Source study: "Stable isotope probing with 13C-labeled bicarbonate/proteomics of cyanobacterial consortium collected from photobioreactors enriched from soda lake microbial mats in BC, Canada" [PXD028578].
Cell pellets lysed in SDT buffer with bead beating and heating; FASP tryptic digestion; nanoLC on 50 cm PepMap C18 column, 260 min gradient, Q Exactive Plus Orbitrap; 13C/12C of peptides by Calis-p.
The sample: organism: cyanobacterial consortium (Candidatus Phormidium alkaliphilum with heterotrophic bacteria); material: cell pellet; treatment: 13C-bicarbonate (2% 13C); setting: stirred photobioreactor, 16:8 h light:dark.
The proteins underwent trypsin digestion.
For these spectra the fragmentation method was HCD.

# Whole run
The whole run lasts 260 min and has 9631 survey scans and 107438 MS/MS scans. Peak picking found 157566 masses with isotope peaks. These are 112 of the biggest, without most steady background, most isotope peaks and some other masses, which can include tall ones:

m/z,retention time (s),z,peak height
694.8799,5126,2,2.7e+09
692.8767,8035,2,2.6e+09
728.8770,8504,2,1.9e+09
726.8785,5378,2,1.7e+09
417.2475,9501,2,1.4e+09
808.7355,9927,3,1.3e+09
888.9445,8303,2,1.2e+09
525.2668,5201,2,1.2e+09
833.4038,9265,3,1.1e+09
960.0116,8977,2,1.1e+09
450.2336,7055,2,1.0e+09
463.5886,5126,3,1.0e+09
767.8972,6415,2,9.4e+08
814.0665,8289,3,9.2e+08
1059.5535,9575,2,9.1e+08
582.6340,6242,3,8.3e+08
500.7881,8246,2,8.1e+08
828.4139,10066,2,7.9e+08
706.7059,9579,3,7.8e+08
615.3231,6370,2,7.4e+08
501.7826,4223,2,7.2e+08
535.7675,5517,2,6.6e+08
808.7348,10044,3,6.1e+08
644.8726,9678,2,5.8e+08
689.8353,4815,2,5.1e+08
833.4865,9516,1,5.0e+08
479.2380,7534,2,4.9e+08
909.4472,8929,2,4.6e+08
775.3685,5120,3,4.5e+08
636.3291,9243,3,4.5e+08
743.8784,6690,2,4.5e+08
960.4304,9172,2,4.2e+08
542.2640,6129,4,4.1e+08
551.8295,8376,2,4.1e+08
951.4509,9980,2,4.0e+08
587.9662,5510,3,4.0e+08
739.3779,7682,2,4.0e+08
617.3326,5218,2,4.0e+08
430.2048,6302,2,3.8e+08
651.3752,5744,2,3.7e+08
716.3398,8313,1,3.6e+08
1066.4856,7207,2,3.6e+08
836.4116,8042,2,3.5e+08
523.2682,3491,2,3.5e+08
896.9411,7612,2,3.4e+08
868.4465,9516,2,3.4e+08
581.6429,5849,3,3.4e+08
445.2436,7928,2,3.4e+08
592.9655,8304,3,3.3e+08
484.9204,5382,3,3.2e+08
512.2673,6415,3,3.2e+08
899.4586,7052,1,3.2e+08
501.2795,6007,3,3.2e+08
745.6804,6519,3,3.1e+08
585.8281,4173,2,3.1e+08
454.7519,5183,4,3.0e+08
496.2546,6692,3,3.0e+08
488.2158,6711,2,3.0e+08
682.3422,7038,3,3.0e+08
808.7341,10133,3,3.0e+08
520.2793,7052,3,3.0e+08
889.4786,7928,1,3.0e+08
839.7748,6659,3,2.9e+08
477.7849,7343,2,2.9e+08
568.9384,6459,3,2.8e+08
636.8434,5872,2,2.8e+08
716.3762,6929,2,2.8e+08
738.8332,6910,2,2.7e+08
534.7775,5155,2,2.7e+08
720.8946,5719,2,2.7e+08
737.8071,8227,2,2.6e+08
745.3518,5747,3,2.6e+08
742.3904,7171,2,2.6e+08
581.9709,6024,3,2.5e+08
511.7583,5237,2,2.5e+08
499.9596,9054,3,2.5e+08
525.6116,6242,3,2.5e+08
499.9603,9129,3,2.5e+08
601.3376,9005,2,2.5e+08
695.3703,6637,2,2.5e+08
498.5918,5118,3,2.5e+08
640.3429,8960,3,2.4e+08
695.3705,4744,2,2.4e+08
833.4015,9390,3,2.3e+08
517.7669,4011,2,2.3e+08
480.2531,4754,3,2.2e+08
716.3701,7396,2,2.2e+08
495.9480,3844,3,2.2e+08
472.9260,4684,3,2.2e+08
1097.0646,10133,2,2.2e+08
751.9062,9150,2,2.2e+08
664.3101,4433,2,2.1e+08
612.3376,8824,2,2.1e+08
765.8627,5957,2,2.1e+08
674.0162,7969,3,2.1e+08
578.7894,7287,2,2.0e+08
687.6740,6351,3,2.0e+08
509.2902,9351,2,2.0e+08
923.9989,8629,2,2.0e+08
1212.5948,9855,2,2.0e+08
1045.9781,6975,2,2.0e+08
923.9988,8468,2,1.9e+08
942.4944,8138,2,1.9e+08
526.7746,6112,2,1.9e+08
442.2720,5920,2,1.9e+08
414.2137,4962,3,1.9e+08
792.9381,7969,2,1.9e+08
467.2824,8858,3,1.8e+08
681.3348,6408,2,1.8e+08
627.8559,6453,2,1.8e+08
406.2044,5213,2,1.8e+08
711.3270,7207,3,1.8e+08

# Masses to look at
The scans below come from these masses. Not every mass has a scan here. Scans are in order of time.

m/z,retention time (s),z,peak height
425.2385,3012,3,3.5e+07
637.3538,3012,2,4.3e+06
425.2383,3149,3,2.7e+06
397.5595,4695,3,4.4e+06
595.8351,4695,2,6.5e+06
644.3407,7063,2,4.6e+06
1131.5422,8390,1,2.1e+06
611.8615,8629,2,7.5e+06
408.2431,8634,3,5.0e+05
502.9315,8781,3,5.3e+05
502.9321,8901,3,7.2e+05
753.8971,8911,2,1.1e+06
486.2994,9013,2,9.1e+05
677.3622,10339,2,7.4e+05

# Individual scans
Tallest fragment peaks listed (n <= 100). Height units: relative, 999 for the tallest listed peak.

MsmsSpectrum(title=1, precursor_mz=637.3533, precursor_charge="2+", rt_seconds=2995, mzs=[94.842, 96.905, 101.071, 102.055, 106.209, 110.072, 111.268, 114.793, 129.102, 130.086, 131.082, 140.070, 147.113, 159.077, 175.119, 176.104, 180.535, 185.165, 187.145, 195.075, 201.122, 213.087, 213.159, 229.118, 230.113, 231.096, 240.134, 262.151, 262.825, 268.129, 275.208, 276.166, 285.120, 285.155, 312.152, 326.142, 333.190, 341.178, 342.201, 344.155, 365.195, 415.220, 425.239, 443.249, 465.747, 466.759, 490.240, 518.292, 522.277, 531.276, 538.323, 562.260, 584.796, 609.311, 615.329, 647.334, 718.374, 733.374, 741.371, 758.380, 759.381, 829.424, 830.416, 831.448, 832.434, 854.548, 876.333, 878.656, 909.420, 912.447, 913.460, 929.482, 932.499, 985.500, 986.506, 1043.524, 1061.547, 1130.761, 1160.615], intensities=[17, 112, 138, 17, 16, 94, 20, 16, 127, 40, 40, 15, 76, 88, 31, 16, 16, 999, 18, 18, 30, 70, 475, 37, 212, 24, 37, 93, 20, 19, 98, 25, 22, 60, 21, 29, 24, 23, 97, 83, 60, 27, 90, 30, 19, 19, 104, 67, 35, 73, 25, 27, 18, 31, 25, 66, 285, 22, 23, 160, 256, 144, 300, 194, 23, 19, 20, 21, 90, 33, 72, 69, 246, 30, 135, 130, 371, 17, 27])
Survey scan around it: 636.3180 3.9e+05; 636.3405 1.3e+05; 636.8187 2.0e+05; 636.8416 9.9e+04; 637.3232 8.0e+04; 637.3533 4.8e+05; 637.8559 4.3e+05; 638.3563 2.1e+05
Call: not identified

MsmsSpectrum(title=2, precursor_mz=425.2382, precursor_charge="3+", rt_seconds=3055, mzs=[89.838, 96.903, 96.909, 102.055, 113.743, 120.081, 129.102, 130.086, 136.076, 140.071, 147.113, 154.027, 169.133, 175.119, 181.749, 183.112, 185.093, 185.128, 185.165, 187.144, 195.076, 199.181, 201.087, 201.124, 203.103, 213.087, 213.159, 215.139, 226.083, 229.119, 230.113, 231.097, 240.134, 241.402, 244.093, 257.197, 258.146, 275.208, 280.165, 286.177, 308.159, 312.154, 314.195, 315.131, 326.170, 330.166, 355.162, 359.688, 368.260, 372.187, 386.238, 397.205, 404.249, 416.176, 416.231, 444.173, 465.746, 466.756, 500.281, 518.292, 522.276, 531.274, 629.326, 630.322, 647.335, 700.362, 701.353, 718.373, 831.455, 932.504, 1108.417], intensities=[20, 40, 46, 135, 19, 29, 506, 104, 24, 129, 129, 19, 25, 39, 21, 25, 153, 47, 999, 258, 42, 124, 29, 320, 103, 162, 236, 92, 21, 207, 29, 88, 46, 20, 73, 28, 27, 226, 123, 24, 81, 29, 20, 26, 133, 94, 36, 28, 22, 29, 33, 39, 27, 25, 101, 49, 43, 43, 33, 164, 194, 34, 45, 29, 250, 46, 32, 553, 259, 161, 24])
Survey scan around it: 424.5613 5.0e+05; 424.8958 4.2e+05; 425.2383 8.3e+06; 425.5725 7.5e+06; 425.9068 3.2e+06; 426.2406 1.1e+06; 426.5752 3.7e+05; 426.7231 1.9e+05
Call: no confident match

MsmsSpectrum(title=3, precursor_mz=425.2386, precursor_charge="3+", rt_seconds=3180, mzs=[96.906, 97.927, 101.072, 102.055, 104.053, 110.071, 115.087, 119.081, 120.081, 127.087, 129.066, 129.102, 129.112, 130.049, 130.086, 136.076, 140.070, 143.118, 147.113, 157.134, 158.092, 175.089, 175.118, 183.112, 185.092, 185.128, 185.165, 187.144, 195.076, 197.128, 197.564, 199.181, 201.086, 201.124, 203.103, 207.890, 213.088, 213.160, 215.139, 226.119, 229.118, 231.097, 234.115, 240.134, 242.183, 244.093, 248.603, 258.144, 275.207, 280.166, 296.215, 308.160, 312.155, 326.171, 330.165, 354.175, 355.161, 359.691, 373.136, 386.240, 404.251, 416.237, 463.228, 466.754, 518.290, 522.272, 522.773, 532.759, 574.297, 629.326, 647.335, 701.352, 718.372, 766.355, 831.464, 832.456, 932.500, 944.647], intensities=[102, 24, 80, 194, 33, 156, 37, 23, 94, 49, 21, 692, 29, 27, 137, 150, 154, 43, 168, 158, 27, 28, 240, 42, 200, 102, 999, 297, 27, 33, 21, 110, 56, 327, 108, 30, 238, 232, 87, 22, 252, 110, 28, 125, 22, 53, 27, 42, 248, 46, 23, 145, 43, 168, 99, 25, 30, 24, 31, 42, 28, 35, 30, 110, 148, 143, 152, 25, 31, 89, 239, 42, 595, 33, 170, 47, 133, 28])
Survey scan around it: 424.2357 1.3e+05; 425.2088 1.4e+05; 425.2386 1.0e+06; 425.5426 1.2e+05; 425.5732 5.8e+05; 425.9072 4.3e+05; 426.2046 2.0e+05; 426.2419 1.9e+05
Call: no peptide assigned

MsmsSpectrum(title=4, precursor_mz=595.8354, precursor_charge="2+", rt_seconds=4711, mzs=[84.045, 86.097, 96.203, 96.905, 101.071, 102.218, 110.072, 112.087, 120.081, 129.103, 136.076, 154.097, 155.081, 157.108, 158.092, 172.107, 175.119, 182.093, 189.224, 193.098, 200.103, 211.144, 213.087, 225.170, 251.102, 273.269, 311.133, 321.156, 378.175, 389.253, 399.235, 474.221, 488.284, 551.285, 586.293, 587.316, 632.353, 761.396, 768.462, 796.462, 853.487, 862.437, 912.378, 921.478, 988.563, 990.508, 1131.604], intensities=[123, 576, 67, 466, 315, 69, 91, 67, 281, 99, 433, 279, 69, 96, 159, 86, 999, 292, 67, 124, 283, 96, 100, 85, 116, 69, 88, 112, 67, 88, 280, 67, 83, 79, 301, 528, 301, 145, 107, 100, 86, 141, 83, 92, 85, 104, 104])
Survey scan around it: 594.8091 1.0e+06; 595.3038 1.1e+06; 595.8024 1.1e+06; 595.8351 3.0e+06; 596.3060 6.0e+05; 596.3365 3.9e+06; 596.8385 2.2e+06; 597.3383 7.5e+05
Call: RLEIQGVGYR
Match probability: 0.99
Fragment assignments: 84.045 [imm. E-H2O], 86.097 [imm. L/I], 101.071 [imm. Q], 112.087 [imm. R-NH3], 136.076 [imm. Y], 157.108 [y1-H2O+], 158.092 [y1-NH3+], 175.119 [y1+], 321.156 [y2-NH3+], 378.175 [y3-NH3+], 399.235 [b3+], 551.285 [y5+], 587.316 [prec-NH3++], 796.462 [b7+], 853.487 [b8+], 921.478 [y8+]

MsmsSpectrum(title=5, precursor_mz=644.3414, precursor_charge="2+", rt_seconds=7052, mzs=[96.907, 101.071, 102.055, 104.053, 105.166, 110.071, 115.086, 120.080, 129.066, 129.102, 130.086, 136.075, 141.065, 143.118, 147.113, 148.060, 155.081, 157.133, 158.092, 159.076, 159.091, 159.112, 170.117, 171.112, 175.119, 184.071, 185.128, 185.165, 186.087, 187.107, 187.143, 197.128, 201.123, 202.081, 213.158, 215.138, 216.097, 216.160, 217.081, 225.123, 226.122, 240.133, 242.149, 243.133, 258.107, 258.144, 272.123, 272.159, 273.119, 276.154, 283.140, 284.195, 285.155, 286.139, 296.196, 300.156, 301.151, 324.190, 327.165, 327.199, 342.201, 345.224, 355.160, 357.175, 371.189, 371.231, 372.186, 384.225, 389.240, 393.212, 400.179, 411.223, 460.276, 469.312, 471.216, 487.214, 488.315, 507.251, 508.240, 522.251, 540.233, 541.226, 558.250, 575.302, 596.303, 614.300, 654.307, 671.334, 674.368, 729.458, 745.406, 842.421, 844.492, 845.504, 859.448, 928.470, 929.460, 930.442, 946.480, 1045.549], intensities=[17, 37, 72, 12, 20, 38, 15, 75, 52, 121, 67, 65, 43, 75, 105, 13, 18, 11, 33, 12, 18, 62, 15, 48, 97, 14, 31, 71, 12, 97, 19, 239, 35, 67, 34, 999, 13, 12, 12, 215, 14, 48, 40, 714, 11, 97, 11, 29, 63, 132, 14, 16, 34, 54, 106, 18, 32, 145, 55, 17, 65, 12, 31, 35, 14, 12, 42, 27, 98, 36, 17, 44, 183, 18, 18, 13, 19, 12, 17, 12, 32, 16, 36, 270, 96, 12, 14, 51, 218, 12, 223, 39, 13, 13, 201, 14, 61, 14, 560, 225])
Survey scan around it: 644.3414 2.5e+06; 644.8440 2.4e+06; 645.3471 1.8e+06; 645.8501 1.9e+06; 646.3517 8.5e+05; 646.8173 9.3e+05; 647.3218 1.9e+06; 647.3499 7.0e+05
Call: ELVSNAVDAIEK
Match probability: 0.99
Fragment assignments: 102.055 [a1+], 129.102 [y1-H2O+], 130.086 [y1-NH3+], 143.118 [internal-AV-CO], 147.113 [y1+], 157.133 [internal-AI-CO], 158.092 [internal-NA-CO], 159.112 [internal-VS-CO], 171.112 [internal-AV], 184.071 [internal-SN-H2O], 185.128 [internal-AI], 185.165 [internal-LV-CO], 186.087 [internal-NA], 187.107 [internal-VS], 202.081 [internal-SN], 213.158 [internal-LV], 215.138 [a2+], 225.123 [b2-H2O+], 243.133 [b2+], 258.144 [y2-H2O+], 273.119 [internal-SNA], 276.154 [y2+], 283.140 [internal-VSN-H2O], 285.155 [internal-NAV], 286.139 [internal-AVD], 300.156 [internal-DAI], 301.151 [internal-VSN], 324.190 [b3-H2O+], 342.201 [b3+], 357.175 [internal-AVDA], 371.231 [y3-H2O+], 372.186 [internal-VSNA], 389.240 [y3+], 400.179 [internal-NAVD], 411.223 [b4-H2O+], 460.276 [y4+], 575.302 [y5+], 596.303 [b6-H2O+], 674.368 [y6+], 745.406 [y7+], 842.421 [y8-NH3+], 859.448 [y8+], 928.470 [y9-H2O+], 929.460 [y9-NH3+], 946.480 [y9+], 1045.549 [y10+]

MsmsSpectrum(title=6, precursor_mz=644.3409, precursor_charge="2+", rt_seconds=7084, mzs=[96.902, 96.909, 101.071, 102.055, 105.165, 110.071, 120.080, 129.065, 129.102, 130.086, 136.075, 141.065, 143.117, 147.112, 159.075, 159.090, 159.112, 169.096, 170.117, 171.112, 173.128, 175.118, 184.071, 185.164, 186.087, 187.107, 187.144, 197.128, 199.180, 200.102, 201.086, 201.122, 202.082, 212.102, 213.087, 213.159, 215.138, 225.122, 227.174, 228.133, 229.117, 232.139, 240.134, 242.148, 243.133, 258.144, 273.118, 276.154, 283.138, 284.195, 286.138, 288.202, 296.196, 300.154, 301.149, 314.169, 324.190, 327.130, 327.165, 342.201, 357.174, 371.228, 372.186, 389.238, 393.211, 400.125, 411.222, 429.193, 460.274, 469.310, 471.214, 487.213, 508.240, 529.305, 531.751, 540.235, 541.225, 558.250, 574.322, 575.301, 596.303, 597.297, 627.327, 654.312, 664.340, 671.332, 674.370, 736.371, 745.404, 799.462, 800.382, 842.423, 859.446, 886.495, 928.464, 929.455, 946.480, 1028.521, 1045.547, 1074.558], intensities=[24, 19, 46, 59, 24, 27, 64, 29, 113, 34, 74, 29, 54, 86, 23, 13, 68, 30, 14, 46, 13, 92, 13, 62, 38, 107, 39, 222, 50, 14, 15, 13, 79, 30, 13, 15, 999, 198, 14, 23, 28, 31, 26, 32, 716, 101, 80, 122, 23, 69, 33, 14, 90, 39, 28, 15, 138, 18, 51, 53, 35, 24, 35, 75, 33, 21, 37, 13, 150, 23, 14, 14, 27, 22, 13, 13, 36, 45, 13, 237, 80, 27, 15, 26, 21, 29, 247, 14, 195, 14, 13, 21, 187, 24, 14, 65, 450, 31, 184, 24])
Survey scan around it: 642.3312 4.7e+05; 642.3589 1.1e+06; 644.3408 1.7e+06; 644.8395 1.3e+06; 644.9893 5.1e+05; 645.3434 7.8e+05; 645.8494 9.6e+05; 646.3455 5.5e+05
Same precursor as scan 5. Shared peaks include scan 5's y3+, y4+, y5+, y6+, y7+, y8+, y9+ and y10+.
Call: ELVSNAVDAIEK
Match probability: 0.99
Fragment assignments: 102.055 [a1+], 129.102 [y1-H2O+], 130.086 [y1-NH3+], 143.117 [internal-AV-CO], 147.112 [y1+], 159.112 [internal-VS-CO], 169.096 [internal-VS-H2O], 171.112 [internal-AV], 184.071 [internal-SN-H2O], 185.164 [internal-LV-CO], 186.087 [internal-NA], 187.107 [internal-VS], 202.082 [internal-SN], 213.159 [internal-LV], 215.138 [a2+], 225.122 [b2-H2O+], 243.133 [b2+], 258.144 [y2-H2O+], 273.118 [internal-SNA], 276.154 [y2+], 283.138 [internal-VSN-H2O], 286.138 [internal-AVD], 300.154 [internal-DAI], 301.149 [internal-VSN], 314.169 [internal-AIE], 324.190 [b3-H2O+], 342.201 [b3+], 357.174 [internal-AVDA], 371.228 [y3-H2O+], 372.186 [internal-VSNA], 389.238 [y3+], 411.222 [b4-H2O+], 429.193 [internal-DAIE], 460.274 [y4+], 575.301 [y5+], 596.303 [b6-H2O+], 674.370 [y6+], 745.404 [y7+], 842.423 [y8-NH3+], 859.446 [y8+], 928.464 [y9-H2O+], 929.455 [y9-NH3+], 946.480 [y9+], 1028.521 [y10-NH3+], 1045.547 [y10+]

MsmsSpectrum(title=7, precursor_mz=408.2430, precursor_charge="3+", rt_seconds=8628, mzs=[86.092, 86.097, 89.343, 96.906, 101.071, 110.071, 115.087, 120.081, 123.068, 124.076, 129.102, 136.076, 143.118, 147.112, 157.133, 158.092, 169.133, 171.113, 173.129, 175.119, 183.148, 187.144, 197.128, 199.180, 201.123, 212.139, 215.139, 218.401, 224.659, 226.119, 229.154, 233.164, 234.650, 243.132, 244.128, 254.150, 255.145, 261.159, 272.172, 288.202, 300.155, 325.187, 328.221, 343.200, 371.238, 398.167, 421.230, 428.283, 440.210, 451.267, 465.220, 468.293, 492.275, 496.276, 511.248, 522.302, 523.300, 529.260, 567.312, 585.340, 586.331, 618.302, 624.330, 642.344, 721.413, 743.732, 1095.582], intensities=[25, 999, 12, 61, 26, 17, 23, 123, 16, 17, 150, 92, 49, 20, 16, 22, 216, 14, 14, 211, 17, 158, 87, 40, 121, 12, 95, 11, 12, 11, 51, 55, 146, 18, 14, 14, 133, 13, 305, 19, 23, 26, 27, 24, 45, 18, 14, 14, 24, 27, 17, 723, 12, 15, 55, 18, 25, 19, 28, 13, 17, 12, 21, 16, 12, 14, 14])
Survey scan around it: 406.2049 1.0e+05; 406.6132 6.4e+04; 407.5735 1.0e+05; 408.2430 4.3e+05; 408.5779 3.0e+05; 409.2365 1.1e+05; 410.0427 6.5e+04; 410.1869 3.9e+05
Call: TILADAGIPVPR
Match probability: 0.99
Fragment assignments: 86.097 [imm. L/I], 143.118 [internal-GI-CO], 158.092 [y1-NH3+], 171.113 [internal-GI], 175.119 [y1+], 187.144 [a2+], 197.128 [b2-H2O+], 215.139 [b2+], 234.650 [y4++], 255.145 [y2-NH3+], 272.172 [y2+], 300.155 [internal-LAD], 328.221 [b3+], 371.238 [y3+], 451.267 [y4-NH3+], 468.293 [y4+], 496.276 [b5-H2O+], 567.312 [b6-H2O+], 624.330 [b7-H2O+], 642.344 [b7+]

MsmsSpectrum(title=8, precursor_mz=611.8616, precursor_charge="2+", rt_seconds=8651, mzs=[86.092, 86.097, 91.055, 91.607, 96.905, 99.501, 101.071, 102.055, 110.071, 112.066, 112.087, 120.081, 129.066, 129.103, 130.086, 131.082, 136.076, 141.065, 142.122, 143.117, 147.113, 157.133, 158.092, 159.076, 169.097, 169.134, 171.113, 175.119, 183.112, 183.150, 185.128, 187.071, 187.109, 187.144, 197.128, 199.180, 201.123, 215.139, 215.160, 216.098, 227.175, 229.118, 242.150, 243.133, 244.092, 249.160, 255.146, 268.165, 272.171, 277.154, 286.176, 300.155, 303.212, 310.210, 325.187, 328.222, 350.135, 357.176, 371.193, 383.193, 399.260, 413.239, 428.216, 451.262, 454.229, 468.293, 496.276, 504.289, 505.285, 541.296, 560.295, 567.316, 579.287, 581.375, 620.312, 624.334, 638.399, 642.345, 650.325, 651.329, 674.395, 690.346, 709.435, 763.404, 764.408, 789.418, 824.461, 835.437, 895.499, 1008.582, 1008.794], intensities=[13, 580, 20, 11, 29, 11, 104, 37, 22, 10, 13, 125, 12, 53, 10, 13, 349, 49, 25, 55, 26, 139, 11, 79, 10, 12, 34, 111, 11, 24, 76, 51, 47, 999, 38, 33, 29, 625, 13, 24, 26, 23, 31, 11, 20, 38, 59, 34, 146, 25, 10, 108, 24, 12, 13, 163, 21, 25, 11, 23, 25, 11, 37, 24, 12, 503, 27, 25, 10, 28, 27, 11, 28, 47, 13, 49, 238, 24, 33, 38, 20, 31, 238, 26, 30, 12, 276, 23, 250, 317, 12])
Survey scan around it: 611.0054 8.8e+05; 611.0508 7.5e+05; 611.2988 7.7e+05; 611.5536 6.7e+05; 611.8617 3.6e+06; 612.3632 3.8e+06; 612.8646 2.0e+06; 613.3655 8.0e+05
The same neutral mass as scan 7, at another charge and at about the same time. The peaks in common include that scan's b2+, b3+, b7+, y1+, y2+ and y4+.
Call: TILADAGIPVPR
Match probability: 0.99
Fragment assignments: 86.097 [imm. L/I], 101.071 [internal-AG-CO], 112.087 [imm. R-NH3], 129.066 [internal-AG], 143.117 [internal-GI-CO], 157.133 [internal-LA-CO], 158.092 [y1-NH3+], 159.076 [internal-AD-CO], 171.113 [internal-GI], 175.119 [y1+], 185.128 [internal-LA], 187.071 [internal-AD], 187.144 [a2+], 197.128 [b2-H2O+], 199.180 [internal-IL-CO], 215.139 [b2+], 227.175 [internal-IL], 242.150 [internal-AGI], 244.092 [internal-DAG], 255.146 [y2-NH3+], 268.165 [internal-GIP], 272.171 [y2+], 300.155 [internal-LAD], 310.210 [b3-H2O+], 328.222 [b3+], 357.176 [internal-DAGI], 371.193 [internal-LADA], 399.260 [b4+], 413.239 [internal-ILAD], 451.262 [y4-NH3+], 468.293 [y4+], 496.276 [b5-H2O+], 567.316 [b6-H2O+], 581.375 [y5+], 624.334 [b7-H2O+], 638.399 [y6+], 642.345 [b7+], 709.435 [y7+], 824.461 [y8+], 895.499 [y9+], 1008.582 [y10+]

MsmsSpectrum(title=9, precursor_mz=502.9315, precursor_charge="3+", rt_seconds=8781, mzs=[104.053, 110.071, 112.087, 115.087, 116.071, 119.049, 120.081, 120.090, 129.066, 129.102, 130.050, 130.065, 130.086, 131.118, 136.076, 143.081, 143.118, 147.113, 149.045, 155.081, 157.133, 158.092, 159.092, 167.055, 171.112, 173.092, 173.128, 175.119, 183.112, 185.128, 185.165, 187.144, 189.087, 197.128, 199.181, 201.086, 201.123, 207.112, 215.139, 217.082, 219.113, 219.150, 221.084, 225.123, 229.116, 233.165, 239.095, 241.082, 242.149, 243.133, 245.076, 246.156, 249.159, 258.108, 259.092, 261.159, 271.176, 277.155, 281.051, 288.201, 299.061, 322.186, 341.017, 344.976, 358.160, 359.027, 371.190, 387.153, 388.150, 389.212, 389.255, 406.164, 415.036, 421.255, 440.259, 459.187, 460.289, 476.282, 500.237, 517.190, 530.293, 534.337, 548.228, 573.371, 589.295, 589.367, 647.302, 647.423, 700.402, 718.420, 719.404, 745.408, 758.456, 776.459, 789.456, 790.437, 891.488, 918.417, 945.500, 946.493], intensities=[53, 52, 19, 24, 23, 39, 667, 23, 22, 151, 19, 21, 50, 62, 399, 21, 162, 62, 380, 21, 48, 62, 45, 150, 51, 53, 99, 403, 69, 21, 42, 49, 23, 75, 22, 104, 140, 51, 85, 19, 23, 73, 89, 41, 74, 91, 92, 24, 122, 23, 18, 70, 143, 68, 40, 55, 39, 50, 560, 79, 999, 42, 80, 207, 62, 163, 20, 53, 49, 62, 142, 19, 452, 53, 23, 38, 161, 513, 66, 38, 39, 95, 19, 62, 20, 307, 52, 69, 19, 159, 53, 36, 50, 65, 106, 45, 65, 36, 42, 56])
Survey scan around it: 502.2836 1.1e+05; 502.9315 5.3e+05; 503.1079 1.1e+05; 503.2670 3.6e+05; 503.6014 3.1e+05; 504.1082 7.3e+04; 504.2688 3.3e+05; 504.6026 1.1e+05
Call: LQEEFAAELSTLR
Match probability: 0.99
Fragment assignments: 112.087 [imm. R-NH3], 120.081 [imm. F], 158.092 [y1-NH3+], 175.119 [y1+], 225.123 [b2-NH3+], 242.149 [b2+], 271.176 [y2-NH3+], 288.201 [y2+], 371.190 [b3+], 387.153 [internal-QEE], 389.255 [y3+], 476.282 [y4+], 500.237 [b4+], 589.367 [y5+], 647.302 [b5+], 700.402 [y6-H2O+], 718.420 [y6+], 789.456 [y7+], 918.417 [b8+]

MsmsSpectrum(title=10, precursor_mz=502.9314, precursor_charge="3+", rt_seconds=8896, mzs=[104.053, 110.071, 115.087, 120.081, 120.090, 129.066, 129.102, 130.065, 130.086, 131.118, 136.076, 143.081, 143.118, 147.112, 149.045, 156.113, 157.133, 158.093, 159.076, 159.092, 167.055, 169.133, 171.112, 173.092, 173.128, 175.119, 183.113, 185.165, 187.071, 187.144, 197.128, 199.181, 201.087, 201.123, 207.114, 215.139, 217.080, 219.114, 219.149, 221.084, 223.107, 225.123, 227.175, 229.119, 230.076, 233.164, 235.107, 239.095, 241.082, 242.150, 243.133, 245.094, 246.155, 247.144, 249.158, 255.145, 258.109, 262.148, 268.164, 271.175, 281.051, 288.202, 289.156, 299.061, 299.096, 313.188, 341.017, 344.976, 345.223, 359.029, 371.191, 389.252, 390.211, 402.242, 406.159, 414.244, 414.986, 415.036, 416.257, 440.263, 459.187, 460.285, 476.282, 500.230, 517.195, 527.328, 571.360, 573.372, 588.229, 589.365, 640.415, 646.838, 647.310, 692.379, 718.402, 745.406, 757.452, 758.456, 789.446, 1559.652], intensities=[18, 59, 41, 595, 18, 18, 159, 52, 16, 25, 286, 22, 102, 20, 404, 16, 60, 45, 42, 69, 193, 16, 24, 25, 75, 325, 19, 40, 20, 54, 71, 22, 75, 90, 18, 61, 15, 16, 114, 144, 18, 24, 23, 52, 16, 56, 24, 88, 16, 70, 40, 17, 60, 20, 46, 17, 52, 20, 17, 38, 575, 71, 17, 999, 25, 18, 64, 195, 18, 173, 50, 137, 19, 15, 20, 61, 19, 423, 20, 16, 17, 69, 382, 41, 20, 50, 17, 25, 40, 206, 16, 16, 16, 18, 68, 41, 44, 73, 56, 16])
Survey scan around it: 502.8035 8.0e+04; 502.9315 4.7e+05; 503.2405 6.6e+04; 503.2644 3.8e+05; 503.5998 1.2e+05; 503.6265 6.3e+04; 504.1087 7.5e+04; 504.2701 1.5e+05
Same precursor as scan 9, but 2 min later. Recurring here: that scan's b3+, b4+, y1+, y2+, y3+, y4+, y5+ and y7+.
Call: LQEEFAAELSTLR
Match probability: 0.99
Fragment assignments: 120.081 [imm. F], 158.093 [y1-NH3+], 175.119 [y1+], 225.123 [b2-NH3+], 242.150 [b2+], 271.175 [y2-NH3+], 288.202 [y2+], 371.191 [b3+], 389.252 [y3+], 406.159 [internal-EEF], 476.282 [y4+], 500.230 [b4+], 571.360 [y5-H2O+], 589.365 [y5+], 718.402 [y6+], 789.446 [y7+]

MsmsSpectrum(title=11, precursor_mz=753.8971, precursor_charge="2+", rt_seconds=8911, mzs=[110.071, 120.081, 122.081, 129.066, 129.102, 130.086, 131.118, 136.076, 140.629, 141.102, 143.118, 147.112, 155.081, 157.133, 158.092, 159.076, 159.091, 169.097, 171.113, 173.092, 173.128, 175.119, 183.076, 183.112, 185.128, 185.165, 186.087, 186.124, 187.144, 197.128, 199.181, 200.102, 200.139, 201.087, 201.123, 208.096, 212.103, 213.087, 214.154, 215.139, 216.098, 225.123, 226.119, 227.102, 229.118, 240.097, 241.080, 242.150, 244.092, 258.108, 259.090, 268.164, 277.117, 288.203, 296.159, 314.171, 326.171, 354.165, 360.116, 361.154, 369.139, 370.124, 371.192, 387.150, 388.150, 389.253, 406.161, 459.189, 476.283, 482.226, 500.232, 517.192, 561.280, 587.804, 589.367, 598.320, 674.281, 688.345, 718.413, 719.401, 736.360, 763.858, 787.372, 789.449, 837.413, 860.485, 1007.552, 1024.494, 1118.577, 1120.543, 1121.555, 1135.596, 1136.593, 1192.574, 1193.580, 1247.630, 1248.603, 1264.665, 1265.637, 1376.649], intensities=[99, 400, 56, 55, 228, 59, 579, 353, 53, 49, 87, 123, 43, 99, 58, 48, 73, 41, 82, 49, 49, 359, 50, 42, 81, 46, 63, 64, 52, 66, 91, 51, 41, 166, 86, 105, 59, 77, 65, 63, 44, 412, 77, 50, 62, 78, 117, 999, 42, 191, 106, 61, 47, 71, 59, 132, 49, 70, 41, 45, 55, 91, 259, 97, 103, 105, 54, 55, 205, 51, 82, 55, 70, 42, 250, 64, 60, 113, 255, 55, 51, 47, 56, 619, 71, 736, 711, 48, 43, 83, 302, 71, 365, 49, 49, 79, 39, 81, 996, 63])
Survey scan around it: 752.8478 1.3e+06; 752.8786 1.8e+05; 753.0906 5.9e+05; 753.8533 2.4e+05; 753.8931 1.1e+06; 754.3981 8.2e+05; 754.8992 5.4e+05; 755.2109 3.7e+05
The same neutral mass as scan 9, in a different charge state, but 2 min later. The peaks in common include scan 9's b4+, y1+, y2+, y3+, y4+, y5+, y6+ and y7+.
Call: LQEEFAAELSTLR
Match probability: 0.99
Fragment assignments: 120.081 [imm. F], 158.092 [y1-NH3+], 173.092 [internal-AE-CO], 173.128 [internal-LS-CO], 175.119 [y1+], 183.076 [internal-AE-H2O], 183.112 [internal-LS-H2O], 187.144 [internal-TL-CO], 197.128 [internal-TL-H2O], 201.087 [internal-AE], 201.123 [internal-LS], 214.154 [a2+], 215.139 [internal-TL], 225.123 [b2-NH3+], 240.097 [internal-QE-H2O], 241.080 [internal-EE-H2O], 242.150 [b2+], 258.108 [internal-QE], 259.090 [internal-EE], 277.117 [internal-EF], 288.203 [y2+], 296.159 [internal-AEL-H2O], 314.171 [internal-AEL], 354.165 [b3-NH3+], 369.139 [internal-QEE-H2O], 371.192 [b3+], 387.150 [internal-QEE], 388.150 [internal-EEF-H2O], 389.253 [y3+], 406.161 [internal-EEF], 476.283 [y4+], 482.226 [b4-H2O+], 500.232 [b4+], 589.367 [y5+], 688.345 [y12-H2O++], 718.413 [y6+], 789.449 [y7+], 860.485 [y8+], 1007.552 [y9+], 1118.577 [y10-H2O+], 1136.593 [y10+], 1247.630 [y11-H2O+], 1248.603 [y11-NH3+], 1265.637 [y11+]

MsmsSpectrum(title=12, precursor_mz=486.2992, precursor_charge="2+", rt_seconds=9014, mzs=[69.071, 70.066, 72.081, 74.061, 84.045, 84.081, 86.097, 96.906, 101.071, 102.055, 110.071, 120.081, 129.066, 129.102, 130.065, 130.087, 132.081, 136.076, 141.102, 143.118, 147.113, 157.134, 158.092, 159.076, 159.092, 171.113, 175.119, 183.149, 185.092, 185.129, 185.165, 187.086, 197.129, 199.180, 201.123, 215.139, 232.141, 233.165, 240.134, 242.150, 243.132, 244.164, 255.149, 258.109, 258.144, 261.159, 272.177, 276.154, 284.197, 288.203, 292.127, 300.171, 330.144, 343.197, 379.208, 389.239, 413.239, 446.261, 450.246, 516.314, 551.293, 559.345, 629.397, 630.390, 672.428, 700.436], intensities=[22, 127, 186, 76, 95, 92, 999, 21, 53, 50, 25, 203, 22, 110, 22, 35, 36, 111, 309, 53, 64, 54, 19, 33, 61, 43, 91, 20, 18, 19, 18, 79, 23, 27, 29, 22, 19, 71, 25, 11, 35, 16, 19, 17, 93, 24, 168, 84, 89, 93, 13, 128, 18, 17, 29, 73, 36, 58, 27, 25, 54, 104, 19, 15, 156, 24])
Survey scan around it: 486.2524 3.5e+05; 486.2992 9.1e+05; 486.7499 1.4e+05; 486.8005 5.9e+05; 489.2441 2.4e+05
Call: SVAPKVLEK isolated at M+1
Match probability: 0.30
Not ruled out: another sequence or form, 0.70
Fragment assignments: 70.066 [imm. P], 72.081 [imm. V], 84.045 [imm. E-H2O], 84.081 [imm. K-NH3], 86.097 [imm. L/I], 102.055 [imm. E], 129.102 [y1-H2O+], 130.087 [y1-NH3+], 147.113 [y1+], 240.134 [b3-H2O+], 242.150 [b5++], 258.144 [b3+], 276.154 [y2+], 389.239 [y3+]

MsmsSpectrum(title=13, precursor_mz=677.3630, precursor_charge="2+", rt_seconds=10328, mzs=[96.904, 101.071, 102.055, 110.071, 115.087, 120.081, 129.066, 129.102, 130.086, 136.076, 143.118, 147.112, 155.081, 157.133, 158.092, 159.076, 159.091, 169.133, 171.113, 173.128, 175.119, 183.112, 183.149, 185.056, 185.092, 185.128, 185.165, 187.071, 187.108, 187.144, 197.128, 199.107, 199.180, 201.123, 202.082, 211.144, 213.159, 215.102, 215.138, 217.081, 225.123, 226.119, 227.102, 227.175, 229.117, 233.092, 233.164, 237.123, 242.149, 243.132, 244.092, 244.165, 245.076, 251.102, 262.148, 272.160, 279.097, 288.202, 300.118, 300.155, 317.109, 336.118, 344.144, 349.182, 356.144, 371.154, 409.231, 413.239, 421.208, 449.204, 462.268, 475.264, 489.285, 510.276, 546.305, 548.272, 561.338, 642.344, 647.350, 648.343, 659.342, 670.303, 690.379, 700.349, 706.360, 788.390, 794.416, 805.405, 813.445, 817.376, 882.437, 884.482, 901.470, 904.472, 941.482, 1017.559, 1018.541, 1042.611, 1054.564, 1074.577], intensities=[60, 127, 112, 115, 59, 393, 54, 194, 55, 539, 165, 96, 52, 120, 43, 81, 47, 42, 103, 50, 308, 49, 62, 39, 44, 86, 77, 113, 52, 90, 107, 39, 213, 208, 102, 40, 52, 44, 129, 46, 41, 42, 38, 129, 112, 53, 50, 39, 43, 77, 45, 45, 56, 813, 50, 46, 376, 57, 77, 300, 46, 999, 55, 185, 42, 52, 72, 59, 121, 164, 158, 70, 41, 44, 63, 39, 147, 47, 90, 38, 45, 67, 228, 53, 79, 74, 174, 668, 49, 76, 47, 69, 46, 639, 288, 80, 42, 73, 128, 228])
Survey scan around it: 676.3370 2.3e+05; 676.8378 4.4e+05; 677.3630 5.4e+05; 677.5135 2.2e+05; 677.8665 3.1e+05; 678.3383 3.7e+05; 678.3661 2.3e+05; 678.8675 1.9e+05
Call: DAIIFFTATGAAR
Match probability: 0.99
Fragment assignments: 120.081 [imm. F], 158.092 [y1-NH3+], 159.076 [a2+], 175.119 [y1+], 187.071 [b2+], 272.160 [a3+], 300.155 [b3+], 413.239 [b4+], 475.264 [y5+], 546.305 [y6+], 647.350 [y7+], 794.416 [y8+], 941.482 [y9+], 1054.564 [y10+]

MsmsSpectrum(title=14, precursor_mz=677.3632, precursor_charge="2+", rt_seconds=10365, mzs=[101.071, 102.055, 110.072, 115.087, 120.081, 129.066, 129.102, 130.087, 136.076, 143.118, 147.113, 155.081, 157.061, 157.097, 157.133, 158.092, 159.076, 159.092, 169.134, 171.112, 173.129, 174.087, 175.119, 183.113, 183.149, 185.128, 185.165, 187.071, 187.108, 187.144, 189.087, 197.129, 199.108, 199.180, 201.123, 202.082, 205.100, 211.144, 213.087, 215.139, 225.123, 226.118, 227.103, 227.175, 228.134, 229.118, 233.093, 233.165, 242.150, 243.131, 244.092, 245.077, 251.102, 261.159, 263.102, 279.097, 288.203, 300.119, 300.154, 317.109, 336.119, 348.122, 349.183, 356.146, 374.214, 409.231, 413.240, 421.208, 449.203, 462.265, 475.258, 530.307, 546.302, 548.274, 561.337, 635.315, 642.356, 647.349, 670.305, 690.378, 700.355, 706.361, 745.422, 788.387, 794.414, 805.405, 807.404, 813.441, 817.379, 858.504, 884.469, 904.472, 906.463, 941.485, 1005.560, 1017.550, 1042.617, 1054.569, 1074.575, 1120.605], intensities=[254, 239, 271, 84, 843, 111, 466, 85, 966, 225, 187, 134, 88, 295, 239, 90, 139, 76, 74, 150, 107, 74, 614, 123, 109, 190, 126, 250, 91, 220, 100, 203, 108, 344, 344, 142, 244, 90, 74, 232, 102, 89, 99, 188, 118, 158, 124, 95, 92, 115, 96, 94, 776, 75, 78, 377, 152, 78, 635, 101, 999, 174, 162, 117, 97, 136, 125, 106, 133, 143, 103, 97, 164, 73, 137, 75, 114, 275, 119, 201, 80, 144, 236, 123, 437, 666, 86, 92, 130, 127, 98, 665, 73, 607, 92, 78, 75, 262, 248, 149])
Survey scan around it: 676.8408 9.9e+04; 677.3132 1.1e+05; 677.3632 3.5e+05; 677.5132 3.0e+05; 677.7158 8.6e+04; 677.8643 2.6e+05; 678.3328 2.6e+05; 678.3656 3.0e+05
Same precursor as scan 13. Recurring here: scan 13's b4+, y1+, y5+, y6+, y7+, y8+, y9+ and y10+.
Call: DAIIFFTATGAAR
Match probability: 0.99
Fragment assignments: 120.081 [imm. F], 158.092 [y1-NH3+], 159.076 [a2+], 175.119 [y1+], 187.071 [b2+], 300.154 [b3+], 374.214 [y4+], 413.240 [b4+], 421.208 [internal-FTAT], 475.258 [y5+], 546.302 [y6+], 647.349 [y7+], 794.414 [y8+], 941.485 [y9+], 1054.569 [y10+]

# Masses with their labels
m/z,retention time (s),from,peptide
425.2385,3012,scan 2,unassigned
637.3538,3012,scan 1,unassigned
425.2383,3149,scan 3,unassigned
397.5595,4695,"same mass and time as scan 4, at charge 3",RLEIQGVGYR
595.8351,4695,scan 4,RLEIQGVGYR
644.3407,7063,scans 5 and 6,ELVSNAVDAIEK
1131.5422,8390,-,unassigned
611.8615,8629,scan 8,TILADAGIPVPR
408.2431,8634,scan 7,TILADAGIPVPR
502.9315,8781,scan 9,LQEEFAAELSTLR
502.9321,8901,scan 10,LQEEFAAELSTLR
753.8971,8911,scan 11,LQEEFAAELSTLR
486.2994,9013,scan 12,SVAPKVLEK isolated at M+1 (only a guess)
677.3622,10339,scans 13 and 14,DAIIFFTATGAAR